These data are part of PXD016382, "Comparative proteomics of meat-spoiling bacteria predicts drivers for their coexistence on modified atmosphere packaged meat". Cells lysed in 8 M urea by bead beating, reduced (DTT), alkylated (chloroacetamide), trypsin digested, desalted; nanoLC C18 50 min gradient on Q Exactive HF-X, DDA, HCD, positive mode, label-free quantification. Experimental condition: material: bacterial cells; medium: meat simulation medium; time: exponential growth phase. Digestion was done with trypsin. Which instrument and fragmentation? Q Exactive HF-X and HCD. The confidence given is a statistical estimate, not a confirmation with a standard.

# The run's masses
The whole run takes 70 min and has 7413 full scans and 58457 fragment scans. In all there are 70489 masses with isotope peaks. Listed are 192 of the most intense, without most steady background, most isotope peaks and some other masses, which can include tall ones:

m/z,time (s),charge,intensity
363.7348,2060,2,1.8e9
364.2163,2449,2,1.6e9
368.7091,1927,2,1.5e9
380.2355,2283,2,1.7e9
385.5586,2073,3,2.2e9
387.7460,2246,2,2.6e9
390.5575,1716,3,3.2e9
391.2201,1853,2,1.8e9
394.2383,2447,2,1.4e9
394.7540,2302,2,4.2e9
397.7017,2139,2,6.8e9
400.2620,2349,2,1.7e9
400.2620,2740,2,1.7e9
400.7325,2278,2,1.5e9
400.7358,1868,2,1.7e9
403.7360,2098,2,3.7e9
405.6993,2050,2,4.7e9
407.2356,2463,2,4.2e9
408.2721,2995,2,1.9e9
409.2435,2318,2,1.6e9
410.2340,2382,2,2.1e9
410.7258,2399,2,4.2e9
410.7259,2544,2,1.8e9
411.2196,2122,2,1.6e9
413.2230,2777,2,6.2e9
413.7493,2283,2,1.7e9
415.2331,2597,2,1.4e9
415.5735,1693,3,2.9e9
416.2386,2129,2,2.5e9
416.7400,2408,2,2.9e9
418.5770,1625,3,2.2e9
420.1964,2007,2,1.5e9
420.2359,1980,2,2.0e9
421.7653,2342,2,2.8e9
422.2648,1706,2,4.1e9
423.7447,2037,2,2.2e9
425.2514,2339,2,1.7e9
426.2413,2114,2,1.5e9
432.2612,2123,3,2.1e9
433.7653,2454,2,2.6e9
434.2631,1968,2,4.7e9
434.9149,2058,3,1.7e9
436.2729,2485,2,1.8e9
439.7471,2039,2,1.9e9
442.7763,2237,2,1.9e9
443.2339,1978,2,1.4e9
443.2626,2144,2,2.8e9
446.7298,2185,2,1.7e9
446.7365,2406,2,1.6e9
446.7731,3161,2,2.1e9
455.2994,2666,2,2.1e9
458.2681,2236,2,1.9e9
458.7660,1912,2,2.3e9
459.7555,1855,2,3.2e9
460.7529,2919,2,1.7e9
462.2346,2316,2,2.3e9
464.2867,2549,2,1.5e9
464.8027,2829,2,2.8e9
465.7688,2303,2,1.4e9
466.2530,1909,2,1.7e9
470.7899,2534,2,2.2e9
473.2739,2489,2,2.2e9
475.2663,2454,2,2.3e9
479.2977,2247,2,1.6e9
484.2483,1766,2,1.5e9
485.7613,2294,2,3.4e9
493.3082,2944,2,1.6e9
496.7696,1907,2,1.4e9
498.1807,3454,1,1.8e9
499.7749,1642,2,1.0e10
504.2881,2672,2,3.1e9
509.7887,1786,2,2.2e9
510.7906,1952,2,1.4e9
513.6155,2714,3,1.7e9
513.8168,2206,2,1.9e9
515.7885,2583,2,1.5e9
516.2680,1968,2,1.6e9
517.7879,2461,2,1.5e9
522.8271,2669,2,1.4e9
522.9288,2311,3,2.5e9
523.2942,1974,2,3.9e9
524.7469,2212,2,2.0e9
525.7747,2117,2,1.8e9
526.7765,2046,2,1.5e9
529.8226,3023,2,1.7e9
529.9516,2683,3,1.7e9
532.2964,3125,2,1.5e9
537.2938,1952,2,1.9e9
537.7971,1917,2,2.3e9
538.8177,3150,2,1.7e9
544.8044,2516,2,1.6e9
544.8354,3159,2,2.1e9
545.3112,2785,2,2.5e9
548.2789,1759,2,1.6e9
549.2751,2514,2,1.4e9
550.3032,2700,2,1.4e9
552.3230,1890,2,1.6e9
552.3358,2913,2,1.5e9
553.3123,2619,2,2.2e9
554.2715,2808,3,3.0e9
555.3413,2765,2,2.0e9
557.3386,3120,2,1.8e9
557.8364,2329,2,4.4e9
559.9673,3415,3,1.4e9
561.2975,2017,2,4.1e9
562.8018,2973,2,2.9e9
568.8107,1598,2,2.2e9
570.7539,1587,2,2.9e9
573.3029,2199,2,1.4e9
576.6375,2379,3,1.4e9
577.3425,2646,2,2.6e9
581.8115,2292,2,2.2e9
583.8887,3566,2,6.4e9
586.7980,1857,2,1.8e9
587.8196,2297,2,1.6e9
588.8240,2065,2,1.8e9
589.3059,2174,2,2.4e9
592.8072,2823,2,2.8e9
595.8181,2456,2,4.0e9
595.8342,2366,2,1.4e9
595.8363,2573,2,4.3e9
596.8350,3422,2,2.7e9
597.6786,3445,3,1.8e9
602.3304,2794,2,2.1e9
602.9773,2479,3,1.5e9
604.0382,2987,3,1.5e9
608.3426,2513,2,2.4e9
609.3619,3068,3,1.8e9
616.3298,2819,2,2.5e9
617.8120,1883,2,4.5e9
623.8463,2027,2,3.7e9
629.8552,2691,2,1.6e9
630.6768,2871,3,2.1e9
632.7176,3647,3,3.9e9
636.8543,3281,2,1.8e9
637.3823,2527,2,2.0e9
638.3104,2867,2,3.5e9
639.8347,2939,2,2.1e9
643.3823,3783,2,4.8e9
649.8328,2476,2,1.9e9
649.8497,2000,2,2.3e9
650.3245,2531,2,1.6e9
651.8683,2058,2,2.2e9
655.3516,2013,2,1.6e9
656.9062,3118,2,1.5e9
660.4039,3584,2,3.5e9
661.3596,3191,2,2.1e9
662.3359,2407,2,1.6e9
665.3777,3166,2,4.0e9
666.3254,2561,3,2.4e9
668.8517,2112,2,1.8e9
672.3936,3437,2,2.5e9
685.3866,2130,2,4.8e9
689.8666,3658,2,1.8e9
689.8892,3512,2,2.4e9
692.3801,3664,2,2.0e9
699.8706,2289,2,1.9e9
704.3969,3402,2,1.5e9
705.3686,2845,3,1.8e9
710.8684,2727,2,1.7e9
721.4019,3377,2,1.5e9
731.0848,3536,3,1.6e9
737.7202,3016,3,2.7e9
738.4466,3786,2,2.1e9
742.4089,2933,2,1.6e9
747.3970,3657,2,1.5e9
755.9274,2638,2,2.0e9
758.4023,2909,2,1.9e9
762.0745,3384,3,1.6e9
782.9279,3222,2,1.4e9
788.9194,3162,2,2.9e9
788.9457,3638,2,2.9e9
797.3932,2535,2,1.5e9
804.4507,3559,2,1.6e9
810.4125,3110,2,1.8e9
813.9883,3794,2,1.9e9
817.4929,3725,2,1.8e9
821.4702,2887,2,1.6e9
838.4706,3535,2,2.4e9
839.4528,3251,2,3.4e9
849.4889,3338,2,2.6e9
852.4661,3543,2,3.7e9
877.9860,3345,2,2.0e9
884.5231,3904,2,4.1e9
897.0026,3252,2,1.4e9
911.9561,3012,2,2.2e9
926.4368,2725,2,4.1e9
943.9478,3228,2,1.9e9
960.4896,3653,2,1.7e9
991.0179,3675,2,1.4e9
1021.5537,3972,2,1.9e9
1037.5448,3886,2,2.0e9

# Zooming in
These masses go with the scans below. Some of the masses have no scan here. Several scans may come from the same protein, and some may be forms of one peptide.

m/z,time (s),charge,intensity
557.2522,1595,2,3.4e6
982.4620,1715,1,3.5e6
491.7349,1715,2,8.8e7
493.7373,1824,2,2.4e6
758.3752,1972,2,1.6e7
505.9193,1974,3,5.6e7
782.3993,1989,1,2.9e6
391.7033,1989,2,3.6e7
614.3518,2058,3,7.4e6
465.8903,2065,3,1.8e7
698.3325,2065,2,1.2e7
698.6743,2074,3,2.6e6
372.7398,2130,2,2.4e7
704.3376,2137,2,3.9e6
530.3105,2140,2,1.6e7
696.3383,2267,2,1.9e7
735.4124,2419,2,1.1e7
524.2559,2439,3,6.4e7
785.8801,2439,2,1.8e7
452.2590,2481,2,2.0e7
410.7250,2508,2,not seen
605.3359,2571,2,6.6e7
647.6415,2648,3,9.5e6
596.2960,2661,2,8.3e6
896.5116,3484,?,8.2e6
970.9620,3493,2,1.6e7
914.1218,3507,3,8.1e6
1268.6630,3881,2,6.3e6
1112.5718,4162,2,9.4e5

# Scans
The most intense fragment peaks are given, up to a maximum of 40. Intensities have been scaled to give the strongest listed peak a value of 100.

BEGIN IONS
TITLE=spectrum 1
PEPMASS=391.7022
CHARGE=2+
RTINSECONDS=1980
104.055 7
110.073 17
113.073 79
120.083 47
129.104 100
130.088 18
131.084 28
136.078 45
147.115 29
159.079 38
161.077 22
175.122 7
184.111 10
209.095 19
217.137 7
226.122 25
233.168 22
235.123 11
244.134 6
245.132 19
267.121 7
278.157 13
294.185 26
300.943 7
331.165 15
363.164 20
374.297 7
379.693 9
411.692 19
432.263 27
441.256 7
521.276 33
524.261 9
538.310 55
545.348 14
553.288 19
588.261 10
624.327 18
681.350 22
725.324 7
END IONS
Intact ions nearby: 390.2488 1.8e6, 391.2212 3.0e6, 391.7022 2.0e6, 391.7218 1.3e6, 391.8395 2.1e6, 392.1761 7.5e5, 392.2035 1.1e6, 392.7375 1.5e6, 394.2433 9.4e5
Call: TGAGAFMK
Estimated confidence: high, 99%
Peak assignments: 147.115 [y1], 278.157 [y2], 553.288 [y5], 624.327 [y6], 681.350 [y7], 159.079 [b2], 129.104 [y1-H2O], 130.088 [y1-NH3], 131.084 [a2], 104.055 [immonium M], 120.083 [immonium F]

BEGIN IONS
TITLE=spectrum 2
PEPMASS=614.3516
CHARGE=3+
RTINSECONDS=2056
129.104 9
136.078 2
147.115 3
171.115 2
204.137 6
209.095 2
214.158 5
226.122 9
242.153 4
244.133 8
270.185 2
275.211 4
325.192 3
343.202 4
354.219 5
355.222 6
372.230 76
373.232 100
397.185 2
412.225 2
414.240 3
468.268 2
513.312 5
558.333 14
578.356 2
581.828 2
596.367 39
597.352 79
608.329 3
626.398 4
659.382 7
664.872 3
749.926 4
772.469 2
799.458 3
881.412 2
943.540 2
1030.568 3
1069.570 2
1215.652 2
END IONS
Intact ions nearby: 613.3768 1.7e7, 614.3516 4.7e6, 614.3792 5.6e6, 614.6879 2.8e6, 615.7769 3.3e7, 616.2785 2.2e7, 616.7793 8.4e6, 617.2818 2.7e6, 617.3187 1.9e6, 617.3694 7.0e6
Call: DKVAVIGQSGNLTPADKK
Estimated confidence: high, 99%
Peak assignments: 147.115 [y1], 275.211 [y2], 558.333 [y5], 659.382 [y6], 772.469 [y7], 943.540 [y9], 1030.568 [y10], 1215.652 [y12], 608.329 [y12++], 664.872 [y13++], 749.926 [y15++], 799.458 [y16++], 244.133 [b2], 343.202 [b3], 414.240 [b4], 513.312 [b5], 626.398 [b6], 1069.570 [b11], 129.104 [y1-H2O], 372.230 [y3-H2O], 226.122 [b2-H2O], 325.192 [b3-H2O], 270.185 [int VAV], 412.225 [int PADK]

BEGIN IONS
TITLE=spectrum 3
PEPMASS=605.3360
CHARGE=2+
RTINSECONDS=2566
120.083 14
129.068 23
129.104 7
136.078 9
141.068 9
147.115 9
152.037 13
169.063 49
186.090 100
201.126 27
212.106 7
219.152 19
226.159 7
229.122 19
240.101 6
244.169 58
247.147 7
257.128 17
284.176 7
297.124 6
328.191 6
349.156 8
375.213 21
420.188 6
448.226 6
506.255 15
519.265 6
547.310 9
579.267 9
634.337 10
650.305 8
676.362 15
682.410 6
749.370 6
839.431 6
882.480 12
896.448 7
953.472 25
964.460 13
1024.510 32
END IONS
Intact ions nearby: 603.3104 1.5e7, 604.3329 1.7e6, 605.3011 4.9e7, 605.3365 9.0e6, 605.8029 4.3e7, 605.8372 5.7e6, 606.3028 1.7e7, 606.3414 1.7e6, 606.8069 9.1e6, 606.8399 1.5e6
Call: DIVAEGIDIHK
Estimated confidence: fairly high, 90%
Peak assignments: 147.115 [y1], 284.176 [y2], 882.480 [y8], 229.122 [b2], 328.191 [b3], 129.104 [y1-H2O], 201.126 [a2]

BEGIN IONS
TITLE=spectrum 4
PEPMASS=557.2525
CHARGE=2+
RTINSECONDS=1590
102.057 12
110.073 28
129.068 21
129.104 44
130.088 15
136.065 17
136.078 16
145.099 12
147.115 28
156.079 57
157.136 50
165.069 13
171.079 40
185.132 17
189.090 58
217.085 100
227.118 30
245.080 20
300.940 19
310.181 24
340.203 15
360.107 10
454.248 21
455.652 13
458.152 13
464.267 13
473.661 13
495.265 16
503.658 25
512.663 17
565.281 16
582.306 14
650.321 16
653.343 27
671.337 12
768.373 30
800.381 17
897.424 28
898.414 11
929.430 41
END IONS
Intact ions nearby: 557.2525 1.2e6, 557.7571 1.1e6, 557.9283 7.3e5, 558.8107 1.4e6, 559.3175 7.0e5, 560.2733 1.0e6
Call: TDEDAQNLAH
Estimated confidence: high, 99%
Peak assignments: 156.079 [y1], 227.118 [y2], 340.203 [y3], 454.248 [y4], 582.306 [y5], 653.343 [y6], 768.373 [y7], 897.424 [y8], 217.085 [b2], 565.281 [y5-NH3], 189.090 [a2], 157.136 [int LA-CO], 185.132 [int LA], 245.080 [int DE], 360.107 [int DED], 102.057 [immonium E], 110.073 [immonium H]

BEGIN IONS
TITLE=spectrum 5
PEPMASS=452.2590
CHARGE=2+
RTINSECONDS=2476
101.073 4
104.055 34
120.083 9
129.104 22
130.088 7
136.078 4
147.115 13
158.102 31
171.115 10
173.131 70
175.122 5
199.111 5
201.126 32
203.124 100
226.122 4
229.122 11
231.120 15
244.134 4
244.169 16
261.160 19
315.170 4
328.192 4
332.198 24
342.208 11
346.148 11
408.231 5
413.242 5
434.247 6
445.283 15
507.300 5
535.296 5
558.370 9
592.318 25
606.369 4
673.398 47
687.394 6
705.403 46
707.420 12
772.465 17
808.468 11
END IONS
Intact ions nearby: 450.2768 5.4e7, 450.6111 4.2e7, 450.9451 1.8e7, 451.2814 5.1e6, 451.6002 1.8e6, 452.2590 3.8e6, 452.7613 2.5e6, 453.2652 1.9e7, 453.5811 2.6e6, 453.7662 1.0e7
Call: MVDIIANK
Estimated confidence: high, 99%
Peak assignments: 147.115 [y1], 261.160 [y2], 332.198 [y3], 445.283 [y4], 558.370 [y5], 673.398 [y6], 772.465 [y7], 231.120 [b2], 346.148 [b3], 129.104 [y1-H2O], 130.088 [y1-NH3], 244.134 [y2-NH3], 315.170 [y3-NH3], 203.124 [a2], 201.126 [int DI-CO], 229.122 [int DI], 328.192 [int VDI], 342.208 [int DII], 413.242 [int DIIA], 104.055 [immonium M]

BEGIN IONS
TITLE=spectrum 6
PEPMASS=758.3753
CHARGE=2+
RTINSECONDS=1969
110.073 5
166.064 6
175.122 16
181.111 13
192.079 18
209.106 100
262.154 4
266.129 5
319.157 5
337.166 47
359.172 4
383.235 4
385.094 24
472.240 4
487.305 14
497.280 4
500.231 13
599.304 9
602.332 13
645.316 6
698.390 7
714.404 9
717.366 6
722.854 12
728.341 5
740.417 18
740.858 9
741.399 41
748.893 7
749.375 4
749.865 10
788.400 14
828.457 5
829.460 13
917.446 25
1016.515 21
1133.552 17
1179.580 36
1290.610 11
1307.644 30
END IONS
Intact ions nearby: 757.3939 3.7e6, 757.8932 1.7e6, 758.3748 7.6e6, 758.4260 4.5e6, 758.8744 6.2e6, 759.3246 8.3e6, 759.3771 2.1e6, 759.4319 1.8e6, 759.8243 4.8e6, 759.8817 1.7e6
Call: AHQYVEADDAQLR
Estimated confidence: high, 99%
Peak assignments: 175.122 [y1], 487.305 [y4], 602.332 [y5], 717.366 [y6], 788.400 [y7], 917.446 [y8], 1016.515 [y9], 1179.580 [y10], 1307.644 [y11], 722.854 [y12++], 209.106 [b2], 337.166 [b3], 500.231 [b4], 599.304 [b5], 728.341 [b6], 1290.610 [y11-NH3], 645.316 [y11-H2O++], 319.157 [b3-H2O], 181.111 [a2], 472.240 [a4], 749.375 [prec-H2O++], 749.865 [prec-NH3++], 266.129 [int HQ], 110.073 [immonium H]

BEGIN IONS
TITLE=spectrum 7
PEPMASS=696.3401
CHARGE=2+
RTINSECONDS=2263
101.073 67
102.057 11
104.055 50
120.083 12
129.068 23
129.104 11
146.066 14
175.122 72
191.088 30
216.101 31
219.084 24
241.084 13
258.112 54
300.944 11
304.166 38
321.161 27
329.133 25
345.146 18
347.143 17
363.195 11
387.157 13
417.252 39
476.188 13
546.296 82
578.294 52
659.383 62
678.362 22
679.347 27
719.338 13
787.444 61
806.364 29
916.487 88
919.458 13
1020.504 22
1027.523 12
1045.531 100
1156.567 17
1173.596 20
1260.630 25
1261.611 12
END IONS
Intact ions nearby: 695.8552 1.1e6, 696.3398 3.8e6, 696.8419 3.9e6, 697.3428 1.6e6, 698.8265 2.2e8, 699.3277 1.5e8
Call: MSQEEQIEIER
Estimated confidence: high, 99%
Peak assignments: 175.122 [y1], 304.166 [y2], 417.252 [y3], 546.296 [y4], 659.383 [y5], 787.444 [y6], 916.487 [y7], 1045.531 [y8], 1173.596 [y9], 1260.630 [y10], 219.084 [b2], 347.143 [b3], 476.188 [b4], 1027.523 [y8-H2O], 1156.567 [y9-NH3], 578.294 [y9-H2O++], 329.133 [b3-H2O], 191.088 [a2], 216.101 [int SQ], 258.112 [int QE], 345.146 [int SQE], 387.157 [int QEE], 101.073 [immonium Q], 102.057 [immonium E], 104.055 [immonium M]

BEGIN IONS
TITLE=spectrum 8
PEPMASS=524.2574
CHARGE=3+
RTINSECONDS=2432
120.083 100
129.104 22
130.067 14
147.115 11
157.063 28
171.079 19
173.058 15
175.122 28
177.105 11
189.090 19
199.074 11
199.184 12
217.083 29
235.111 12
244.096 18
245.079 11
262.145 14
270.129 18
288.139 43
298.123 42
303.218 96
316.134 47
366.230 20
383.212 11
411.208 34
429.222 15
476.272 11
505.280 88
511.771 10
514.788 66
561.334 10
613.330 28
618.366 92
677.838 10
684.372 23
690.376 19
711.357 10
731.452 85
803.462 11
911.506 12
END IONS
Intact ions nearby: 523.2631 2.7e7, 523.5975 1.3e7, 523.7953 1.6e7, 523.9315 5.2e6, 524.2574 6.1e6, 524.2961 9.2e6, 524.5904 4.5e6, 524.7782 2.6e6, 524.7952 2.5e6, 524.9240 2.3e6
Against scan 4, this peptide measures about 457.26 Da heavier. Shared peaks include that scan's b2. Shifted by that mass: scan 4's y1 to 613.330 (y5 here), y2 to 684.372 (y6 here), y4 to 911.506 (y8 here).
Call: TDEDAQNLAHAMVR
Estimated confidence: fairly high, 90%
Peak assignments: 175.122 [y1], 476.272 [y4], 613.330 [y5], 684.372 [y6], 911.506 [y8], 677.838 [y12++], 217.083 [b2], 511.771 [y9-NH3++], 199.074 [b2-H2O], 189.090 [a2]

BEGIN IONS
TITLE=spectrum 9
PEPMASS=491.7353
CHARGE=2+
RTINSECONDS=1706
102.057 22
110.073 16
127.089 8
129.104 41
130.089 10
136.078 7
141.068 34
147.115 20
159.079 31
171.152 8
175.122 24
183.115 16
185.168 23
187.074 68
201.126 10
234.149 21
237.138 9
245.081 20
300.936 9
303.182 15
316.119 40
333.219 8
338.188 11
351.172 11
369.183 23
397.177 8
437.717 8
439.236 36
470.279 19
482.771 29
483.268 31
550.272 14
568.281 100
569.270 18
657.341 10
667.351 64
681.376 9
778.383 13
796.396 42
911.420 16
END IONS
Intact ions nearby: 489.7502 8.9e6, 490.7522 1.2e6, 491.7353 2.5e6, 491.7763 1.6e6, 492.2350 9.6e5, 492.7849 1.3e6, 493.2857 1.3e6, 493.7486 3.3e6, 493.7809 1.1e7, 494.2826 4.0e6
Call: ADEVETYR
Estimated confidence: high, 99%
Peak assignments: 175.122 [y1], 338.188 [y2], 439.236 [y3], 568.281 [y4], 667.351 [y5], 796.396 [y6], 911.420 [y7], 187.074 [b2], 316.119 [b3], 550.272 [y4-H2O], 778.383 [y6-H2O], 397.177 [b4-H2O], 159.079 [a2], 245.081 [int DE], 102.057 [immonium E], 136.078 [immonium Y]

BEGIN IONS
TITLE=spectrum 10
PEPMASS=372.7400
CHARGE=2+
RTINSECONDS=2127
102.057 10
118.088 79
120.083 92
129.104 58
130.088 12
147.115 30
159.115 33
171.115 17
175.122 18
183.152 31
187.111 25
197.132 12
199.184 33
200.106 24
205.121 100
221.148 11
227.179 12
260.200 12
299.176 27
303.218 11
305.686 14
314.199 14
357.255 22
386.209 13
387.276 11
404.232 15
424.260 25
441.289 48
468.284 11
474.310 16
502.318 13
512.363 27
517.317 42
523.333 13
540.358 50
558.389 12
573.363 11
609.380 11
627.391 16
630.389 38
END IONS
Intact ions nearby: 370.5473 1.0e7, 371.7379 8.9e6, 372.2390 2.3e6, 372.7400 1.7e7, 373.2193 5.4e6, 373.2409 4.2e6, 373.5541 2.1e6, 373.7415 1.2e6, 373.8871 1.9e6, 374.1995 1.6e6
Call: KIAQVSV
Estimated confidence: fairly high, 90%
Peak assignments: 118.088 [y1], 205.121 [y2], 441.289 [b4], 221.148 [b4++], 540.358 [b5], 627.391 [b6], 314.199 [b6++], 187.111 [y2-H2O], 424.260 [b4-NH3], 523.333 [b5-NH3], 609.380 [b6-H2O], 305.686 [b6-NH3++], 512.363 [a5], 299.176 [int AQV], 386.209 [int AQVS]

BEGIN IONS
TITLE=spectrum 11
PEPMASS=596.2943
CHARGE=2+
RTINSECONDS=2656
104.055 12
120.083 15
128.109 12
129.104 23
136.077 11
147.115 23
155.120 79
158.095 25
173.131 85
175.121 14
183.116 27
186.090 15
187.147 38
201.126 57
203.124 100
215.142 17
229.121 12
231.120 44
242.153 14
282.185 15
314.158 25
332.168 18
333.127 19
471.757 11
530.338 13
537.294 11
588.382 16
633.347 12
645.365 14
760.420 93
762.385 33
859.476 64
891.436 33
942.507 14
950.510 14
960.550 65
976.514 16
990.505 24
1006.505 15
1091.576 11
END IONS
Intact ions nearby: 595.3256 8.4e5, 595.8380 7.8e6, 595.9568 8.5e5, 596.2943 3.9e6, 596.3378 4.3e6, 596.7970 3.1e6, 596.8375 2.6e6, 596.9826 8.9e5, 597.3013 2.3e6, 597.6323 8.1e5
Call: NAM(+15.99)VDDLLER
Estimated confidence: fairly high, 90%
Peak assignments: 175.121 [y1], 530.338 [y4], 645.365 [y5], 1006.505 [y8], 186.090 [b2], 333.127 [b3], 942.507 [y8-CH4SO], 158.095 [a2], 104.055 [immonium M]

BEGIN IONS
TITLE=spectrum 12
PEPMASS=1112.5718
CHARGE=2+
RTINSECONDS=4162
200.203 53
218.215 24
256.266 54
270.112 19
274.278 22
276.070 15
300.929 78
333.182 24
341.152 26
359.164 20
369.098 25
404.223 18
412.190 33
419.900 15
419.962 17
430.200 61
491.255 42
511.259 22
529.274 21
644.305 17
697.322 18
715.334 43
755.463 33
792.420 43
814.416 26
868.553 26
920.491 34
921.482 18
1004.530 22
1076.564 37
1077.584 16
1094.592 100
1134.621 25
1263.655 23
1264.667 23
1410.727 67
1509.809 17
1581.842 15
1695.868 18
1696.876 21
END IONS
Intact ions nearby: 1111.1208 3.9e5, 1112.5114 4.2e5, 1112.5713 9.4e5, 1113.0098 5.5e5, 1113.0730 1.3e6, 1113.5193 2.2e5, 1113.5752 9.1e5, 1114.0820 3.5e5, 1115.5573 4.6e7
Call: DATAAVDAVFETIQSTLSAGEK
Estimated confidence: fairly high, 90%
Peak assignments: 333.182 [y3], 404.223 [y4], 491.255 [y5], 792.420 [y8], 920.491 [y9], 1134.621 [y11], 1263.655 [y12], 1410.727 [y13], 1509.809 [y14], 1695.868 [y16], 359.164 [b4], 430.200 [b5], 529.274 [b6], 644.305 [b7], 715.334 [b8], 814.416 [b9], 270.112 [b3-H2O], 341.152 [b4-H2O], 412.190 [b5-H2O], 511.259 [b6-H2O], 697.322 [b8-H2O], 1264.667 [y12 isotope], 1696.876 [y16 isotope]

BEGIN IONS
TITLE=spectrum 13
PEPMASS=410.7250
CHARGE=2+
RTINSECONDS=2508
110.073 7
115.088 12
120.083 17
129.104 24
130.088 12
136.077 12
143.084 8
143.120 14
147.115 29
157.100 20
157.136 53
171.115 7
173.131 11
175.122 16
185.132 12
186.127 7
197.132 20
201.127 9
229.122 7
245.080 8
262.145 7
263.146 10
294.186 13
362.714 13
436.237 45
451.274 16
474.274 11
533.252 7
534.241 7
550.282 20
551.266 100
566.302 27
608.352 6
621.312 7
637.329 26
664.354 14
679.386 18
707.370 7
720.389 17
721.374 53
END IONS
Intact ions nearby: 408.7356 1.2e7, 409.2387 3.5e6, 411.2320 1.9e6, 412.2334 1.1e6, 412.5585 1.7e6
Call: not identified

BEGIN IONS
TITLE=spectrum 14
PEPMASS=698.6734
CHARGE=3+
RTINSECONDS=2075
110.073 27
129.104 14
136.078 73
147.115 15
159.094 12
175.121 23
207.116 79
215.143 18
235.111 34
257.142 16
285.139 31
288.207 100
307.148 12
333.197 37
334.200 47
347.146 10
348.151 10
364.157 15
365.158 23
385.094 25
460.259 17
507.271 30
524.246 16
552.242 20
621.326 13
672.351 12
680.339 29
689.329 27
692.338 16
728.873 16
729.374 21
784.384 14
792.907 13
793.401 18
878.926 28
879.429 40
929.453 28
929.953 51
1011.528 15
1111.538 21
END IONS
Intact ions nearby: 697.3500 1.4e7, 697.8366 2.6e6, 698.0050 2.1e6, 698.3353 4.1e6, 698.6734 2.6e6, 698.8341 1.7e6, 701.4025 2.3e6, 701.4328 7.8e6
Call: DDAQLREIENGHFVYC(+57.02)K
Estimated confidence: very low, 30%
Close rivals: something else (medium, 70%)
Peak assignments: 147.115 [y1], 307.148 [y2], 285.139 [y4++], 552.242 [y4-NH3], 689.329 [y11-H2O++], 110.073 [immonium H], 136.078 [immonium Y]

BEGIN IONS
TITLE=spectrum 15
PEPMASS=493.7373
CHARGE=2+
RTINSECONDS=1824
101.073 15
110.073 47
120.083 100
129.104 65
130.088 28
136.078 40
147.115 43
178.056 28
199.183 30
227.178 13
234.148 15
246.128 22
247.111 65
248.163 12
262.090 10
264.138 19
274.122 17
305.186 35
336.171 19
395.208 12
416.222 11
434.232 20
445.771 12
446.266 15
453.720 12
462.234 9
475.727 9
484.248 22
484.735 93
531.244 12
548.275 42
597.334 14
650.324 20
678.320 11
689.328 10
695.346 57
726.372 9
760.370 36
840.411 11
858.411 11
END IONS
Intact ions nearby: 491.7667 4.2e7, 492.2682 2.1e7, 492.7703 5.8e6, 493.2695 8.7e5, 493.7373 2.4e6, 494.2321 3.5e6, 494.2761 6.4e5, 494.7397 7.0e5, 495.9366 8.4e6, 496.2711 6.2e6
Call: QYFNEGTK
Estimated confidence: fairly high, 90%
Peak assignments: 147.115 [y1], 248.163 [y2], 305.186 [y3], 434.232 [y4], 548.275 [y5], 695.346 [y6], 858.411 [y7], 129.104 [y1-H2O], 130.088 [y1-NH3], 416.222 [y4-H2O], 531.244 [y5-NH3], 678.320 [y6-NH3], 274.122 [b2-H2O], 101.073 [a1], 264.138 [a2], 484.735 [prec-H2O++], 120.083 [immonium F], 136.078 [immonium Y]

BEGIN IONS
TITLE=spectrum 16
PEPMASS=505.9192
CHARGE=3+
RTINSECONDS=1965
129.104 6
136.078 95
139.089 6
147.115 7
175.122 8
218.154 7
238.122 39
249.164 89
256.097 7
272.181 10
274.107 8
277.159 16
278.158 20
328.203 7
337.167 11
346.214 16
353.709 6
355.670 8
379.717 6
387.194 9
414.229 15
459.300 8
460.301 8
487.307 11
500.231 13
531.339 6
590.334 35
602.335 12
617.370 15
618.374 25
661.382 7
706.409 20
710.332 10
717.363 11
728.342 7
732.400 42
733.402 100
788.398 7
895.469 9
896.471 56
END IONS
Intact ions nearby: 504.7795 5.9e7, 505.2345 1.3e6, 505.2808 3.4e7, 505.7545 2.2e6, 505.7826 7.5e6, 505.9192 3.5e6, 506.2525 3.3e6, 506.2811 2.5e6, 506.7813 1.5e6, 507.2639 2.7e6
The same neutral mass as scan 6, at another charge and at about the same time. Recurring here: scan 6's b3, b4, b6, y1, y4, y5, y6 and y7.
Call: AHQYVEADDAQLR
Estimated confidence: high, 99%
Peak assignments: 175.122 [y1], 487.307 [y4], 602.335 [y5], 717.363 [y6], 788.398 [y7], 337.167 [b3], 500.231 [b4], 728.342 [b6], 710.332 [b6-H2O], 355.670 [b6-H2O++], 136.078 [immonium Y]

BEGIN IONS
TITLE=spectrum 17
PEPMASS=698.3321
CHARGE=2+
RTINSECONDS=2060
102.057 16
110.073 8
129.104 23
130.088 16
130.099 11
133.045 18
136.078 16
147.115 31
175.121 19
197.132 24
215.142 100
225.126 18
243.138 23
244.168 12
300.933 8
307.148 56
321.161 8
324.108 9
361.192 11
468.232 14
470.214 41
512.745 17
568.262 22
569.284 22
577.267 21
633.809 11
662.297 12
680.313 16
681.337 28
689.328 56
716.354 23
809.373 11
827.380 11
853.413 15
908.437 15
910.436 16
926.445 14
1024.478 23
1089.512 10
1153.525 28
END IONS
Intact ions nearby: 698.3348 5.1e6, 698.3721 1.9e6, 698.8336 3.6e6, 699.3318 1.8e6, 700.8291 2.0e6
Call: EIENGHFVYC(+57.02)K
Estimated confidence: high, 99%
Peak assignments: 147.115 [y1], 307.148 [y2], 470.214 [y3], 569.284 [y4], 716.354 [y5], 853.413 [y6], 910.436 [y7], 1024.478 [y8], 512.745 [y8++], 1153.525 [y9], 577.267 [y9++], 633.809 [y10++], 243.138 [b2], 680.313 [b6], 827.380 [b7], 926.445 [b8], 1089.512 [b9], 129.104 [y1-H2O], 130.088 [y1-NH3], 568.262 [y9-H2O++], 225.126 [b2-H2O], 662.297 [b6-H2O], 809.373 [b7-H2O], 908.437 [b8-H2O], 102.057 [a1], 215.142 [a2], 689.328 [prec-H2O++], 324.108 [int YC(+57.02)], 110.073 [immonium H], 133.045 [immonium C(cam)], 136.078 [immonium Y]

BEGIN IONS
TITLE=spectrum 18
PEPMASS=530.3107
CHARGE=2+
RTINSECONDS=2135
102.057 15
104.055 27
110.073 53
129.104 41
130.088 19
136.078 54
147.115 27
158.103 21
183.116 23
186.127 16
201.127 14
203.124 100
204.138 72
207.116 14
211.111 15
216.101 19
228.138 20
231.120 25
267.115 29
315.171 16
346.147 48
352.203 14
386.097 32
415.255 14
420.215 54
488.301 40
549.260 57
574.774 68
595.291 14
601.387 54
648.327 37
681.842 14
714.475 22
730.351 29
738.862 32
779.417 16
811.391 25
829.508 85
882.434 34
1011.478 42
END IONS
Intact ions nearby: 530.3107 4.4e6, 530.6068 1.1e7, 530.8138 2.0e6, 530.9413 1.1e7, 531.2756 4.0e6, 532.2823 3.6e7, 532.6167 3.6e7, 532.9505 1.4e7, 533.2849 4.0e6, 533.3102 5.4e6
Against scan 5, the neutral mass is about 156.10 Da heavier. The peaks in common include that scan's b2 and b3. Shifted by that mass: that scan's y3 to 488.301 (y4 here), y4 to 601.387 (y5 here), y5 to 714.475 (y6 here), y6 to 829.508 (y7 here).
Call: MVDIIANKR
Estimated confidence: high, 99%
Peak assignments: 488.301 [y4], 601.387 [y5], 714.475 [y6], 829.508 [y7], 415.255 [y7++], 231.120 [b2], 346.147 [b3], 203.124 [a2], 104.055 [immonium M]
Likely interfering peptide: INTLHEAYVESEGK (3+), giving 147.115 [y1], 204.138 [y2], 228.138 [b2], 420.215 [y4], 549.260 [y5], 648.327 [y6], 779.417 [b7], 811.391 [y7], 882.434 [y8], 1011.478 [y9]

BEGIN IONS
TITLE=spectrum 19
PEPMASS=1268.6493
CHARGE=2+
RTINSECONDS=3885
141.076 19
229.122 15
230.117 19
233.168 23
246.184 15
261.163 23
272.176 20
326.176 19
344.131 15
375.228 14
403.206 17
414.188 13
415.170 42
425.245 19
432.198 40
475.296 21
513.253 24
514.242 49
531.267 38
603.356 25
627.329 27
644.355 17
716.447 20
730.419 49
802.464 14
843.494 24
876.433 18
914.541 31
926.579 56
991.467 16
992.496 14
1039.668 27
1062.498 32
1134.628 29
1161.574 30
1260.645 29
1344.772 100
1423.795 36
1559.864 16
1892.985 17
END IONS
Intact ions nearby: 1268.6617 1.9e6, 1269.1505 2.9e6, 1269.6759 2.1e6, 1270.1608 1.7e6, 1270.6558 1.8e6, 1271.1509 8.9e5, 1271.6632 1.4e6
Call: QTMAVISDMSQPLGYAIGNALEVK
Estimated confidence: fairly high, 90%
Peak assignments: 246.184 [y2], 375.228 [y3], 730.419 [y7], 914.541 [y9], 1134.628 [y11], 1344.772 [y13], 1559.864 [y15], 1892.985 [y18], 230.117 [b2], 432.198 [b4], 531.267 [b5], 644.355 [b6], 344.131 [b3-NH3], 414.188 [b4-H2O], 415.170 [b4-NH3], 513.253 [b5-H2O], 514.242 [b5-NH3], 627.329 [b6-NH3], 229.122 [int EV], 403.206 [int TMAV]

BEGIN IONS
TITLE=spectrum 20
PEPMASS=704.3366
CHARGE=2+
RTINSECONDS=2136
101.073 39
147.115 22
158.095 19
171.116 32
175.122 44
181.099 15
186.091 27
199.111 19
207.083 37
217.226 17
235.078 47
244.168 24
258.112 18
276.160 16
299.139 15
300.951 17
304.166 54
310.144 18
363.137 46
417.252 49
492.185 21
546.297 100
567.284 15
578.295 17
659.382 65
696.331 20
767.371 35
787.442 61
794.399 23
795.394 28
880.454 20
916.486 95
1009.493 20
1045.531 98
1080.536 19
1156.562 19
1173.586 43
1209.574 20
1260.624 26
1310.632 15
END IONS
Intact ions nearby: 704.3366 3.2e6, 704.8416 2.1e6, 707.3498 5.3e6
Against scan 7, this peptide measures about 15.99 Da heavier. Shared peaks include that scan's y3, y4, y5, y6, y7, y8, y9 and y10. Shifted by that mass: that scan's b2 to 235.078, b3 to 363.137, b4 to 492.185.
Call: M(+15.99)SQEEQIEIER
Estimated confidence: high, 99%
Peak assignments: 175.122 [y1], 304.166 [y2], 417.252 [y3], 546.297 [y4], 659.382 [y5], 787.442 [y6], 916.486 [y7], 1045.531 [y8], 1173.586 [y9], 1260.624 [y10], 235.078 [b2], 363.137 [b3], 492.185 [b4], 158.095 [y1-NH3], 1156.562 [y9-NH3], 578.295 [y9-H2O++], 299.139 [b3-CH4SO], 207.083 [a2], 258.112 [int QE], 101.073 [immonium Q]

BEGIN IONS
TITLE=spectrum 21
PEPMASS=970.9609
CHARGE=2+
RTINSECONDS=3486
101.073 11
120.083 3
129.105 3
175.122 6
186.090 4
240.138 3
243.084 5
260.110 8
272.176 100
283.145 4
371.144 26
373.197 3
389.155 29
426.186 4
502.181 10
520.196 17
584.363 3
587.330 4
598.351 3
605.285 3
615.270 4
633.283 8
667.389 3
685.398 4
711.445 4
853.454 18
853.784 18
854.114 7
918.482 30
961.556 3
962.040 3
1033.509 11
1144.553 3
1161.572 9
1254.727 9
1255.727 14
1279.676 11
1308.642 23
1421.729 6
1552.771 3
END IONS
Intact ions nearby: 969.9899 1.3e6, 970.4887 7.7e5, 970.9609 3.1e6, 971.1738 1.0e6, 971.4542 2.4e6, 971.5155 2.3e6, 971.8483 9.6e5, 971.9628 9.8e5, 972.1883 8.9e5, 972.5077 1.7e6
Call: EMQMIFQDPYASLDPR
Estimated confidence: high, 99%
Peak assignments: 175.122 [y1], 272.176 [y2], 918.482 [y8], 1033.509 [y9], 1161.572 [y10], 1308.642 [y11], 1421.729 [y12], 1552.771 [y13], 389.155 [b3], 520.196 [b4], 633.283 [b5], 1144.553 [y10-NH3], 243.084 [b2-H2O], 371.144 [b3-H2O], 502.181 [b4-H2O], 615.270 [b5-H2O], 605.285 [a5], 260.110 [int MQ], 373.197 [int QMI], 101.073 [immonium Q], 120.083 [immonium F]

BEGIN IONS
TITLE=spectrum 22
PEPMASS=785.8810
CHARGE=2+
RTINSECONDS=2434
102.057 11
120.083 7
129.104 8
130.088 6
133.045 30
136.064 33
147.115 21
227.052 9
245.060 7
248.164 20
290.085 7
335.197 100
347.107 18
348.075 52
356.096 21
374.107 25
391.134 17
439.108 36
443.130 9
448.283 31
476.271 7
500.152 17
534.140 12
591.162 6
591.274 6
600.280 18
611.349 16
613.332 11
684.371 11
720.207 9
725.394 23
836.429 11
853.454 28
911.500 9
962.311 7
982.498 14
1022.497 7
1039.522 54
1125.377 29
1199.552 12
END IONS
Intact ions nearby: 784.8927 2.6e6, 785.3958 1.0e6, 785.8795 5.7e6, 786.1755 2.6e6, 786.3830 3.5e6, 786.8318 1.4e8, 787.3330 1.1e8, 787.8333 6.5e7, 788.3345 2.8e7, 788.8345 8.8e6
The same neutral mass as scan 8, at another charge and at about the same time. Shared peaks include scan 8's y4, y5, y6 and y8.
Call: TDEDAQNLAHAMVR
Estimated confidence: fairly high, 90%
Peak assignments: 476.271 [y4], 613.332 [y5], 684.371 [y6], 911.500 [y8]

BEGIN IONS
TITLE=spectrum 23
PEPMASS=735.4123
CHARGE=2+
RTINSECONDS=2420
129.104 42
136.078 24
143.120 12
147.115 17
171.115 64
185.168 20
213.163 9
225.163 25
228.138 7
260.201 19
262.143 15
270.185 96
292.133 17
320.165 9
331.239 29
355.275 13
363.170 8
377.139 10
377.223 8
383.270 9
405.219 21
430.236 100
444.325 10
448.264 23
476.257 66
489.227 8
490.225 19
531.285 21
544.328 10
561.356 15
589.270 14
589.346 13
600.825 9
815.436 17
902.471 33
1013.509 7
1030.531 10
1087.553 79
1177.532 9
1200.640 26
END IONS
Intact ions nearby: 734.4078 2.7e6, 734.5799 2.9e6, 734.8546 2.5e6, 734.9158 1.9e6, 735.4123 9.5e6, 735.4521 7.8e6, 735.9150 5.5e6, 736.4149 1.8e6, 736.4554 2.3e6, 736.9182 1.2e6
Call: VAVIGQSGNLTPADK
Estimated confidence: high, 99%
Peak assignments: 147.115 [y1], 262.143 [y2], 430.236 [y4], 531.285 [y5], 815.436 [y8], 902.471 [y9], 1030.531 [y10], 1087.553 [y11], 1200.640 [y12], 600.825 [y12++], 171.115 [b2], 270.185 [b3], 383.270 [b4], 129.104 [y1-H2O], 1013.509 [y10-NH3], 143.120 [a2], 355.275 [a4], 185.168 [int VI-CO], 213.163 [int VI], 228.138 [int NL]

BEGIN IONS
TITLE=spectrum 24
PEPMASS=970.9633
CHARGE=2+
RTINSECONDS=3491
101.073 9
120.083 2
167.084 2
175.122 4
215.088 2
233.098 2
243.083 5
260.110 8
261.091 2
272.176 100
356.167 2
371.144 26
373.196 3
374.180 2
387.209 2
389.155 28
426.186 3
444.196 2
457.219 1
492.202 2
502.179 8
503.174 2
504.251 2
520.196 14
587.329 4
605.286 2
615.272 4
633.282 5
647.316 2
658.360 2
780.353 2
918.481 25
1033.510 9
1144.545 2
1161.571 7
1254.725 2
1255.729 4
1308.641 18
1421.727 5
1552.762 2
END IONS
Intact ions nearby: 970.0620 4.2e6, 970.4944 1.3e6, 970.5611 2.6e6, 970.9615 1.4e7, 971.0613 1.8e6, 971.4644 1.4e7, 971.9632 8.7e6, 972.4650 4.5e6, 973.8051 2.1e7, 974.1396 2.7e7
Same precursor as scan 21 and at about the same time. Recurring here: scan 21's y1, y2, y8, y9, y10, y11, y12 and y13.
Call: EMQMIFQDPYASLDPR
Estimated confidence: high, 99%
Peak assignments: 175.122 [y1], 272.176 [y2], 587.329 [y5], 658.360 [y6], 918.481 [y8], 1033.510 [y9], 1161.571 [y10], 1308.641 [y11], 1421.727 [y12], 1552.762 [y13], 261.091 [b2], 389.155 [b3], 520.196 [b4], 633.282 [b5], 780.353 [b6], 1144.545 [y10-NH3], 243.083 [b2-H2O], 371.144 [b3-H2O], 503.174 [b4-NH3], 615.272 [b5-H2O], 233.098 [a2], 492.202 [a4], 605.286 [a5], 260.110 [int MQ], 373.196 [int QMI], 504.251 [int IFQD], 647.316 [int PYASLD], 101.073 [immonium Q], 120.083 [immonium F]

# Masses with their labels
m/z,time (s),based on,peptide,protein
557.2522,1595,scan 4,TDEDAQNLAH,pdp
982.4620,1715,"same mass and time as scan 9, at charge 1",ADEVETYR,oppF
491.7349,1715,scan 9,ADEVETYR,oppF
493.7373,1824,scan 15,QYFNEGTK,oppF
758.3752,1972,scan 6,AHQYVEADDAQLR,oppF
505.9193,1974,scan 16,AHQYVEADDAQLR,oppF
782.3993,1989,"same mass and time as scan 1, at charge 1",TGAGAFMK,pdp
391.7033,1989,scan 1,TGAGAFMK,pdp
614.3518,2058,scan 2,DKVAVIGQSGNLTPADKK,pdp
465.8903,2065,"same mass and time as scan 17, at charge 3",EIENGHFVYC(+57.02)K,oppF
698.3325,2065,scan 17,EIENGHFVYC(+57.02)K,oppF
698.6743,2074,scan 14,DDAQLREIENGHFVYC(+57.02)K (only a guess),"oppF, if the peptide is right"
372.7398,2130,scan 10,KIAQVSV,oppF
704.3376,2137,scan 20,M(+15.99)SQEEQIEIER,Putative iron-sulfur scaffold protein (A0A2X0QWM5)
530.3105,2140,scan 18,MVDIIANKR,pdp
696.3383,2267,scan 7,MSQEEQIEIER,Putative iron-sulfur scaffold protein (A0A2X0QWM5)
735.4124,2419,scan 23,VAVIGQSGNLTPADK,pdp
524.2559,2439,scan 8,TDEDAQNLAHAMVR,pdp
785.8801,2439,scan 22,TDEDAQNLAHAMVR,pdp
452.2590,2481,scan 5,MVDIIANK,pdp
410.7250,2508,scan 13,not assigned,-
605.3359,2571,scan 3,DIVAEGIDIHK,oppF
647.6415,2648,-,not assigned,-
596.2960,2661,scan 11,NAM(+15.99)VDDLLER,oppF
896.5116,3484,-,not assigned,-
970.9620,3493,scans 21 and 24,EMQMIFQDPYASLDPR,oppF
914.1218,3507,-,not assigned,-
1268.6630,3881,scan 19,QTMAVISDMSQPLGYAIGNALEVK,pdp
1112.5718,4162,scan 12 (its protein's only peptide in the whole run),DATAAVDAVFETIQSTLSAGEK,DNA-binding protein HU (A0A2R8A0F1) (rests on one peptide)

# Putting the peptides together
- Scans 1, 2, 4, 5, 8, 18, 19, 22 and 23: 8 peptides of Pyrimidine-nucleoside phosphorylase (pdp, A0A2X0QIN5). These scans cover residues 3-11, 146-163, 202-223 and 231-254 of its 433 residues.
- Scans 3, 6, 9, 10, 11, 15, 16, 17, 21 and 24: 8 peptides of ABC transporter ATP-binding protein (oppF, A0A1D2KE04). These scans cover residues 16-23, 92-107, 112-122, 131-140, 278-309 and 316-322 of its 322 residues. Scan 14 may belong here too.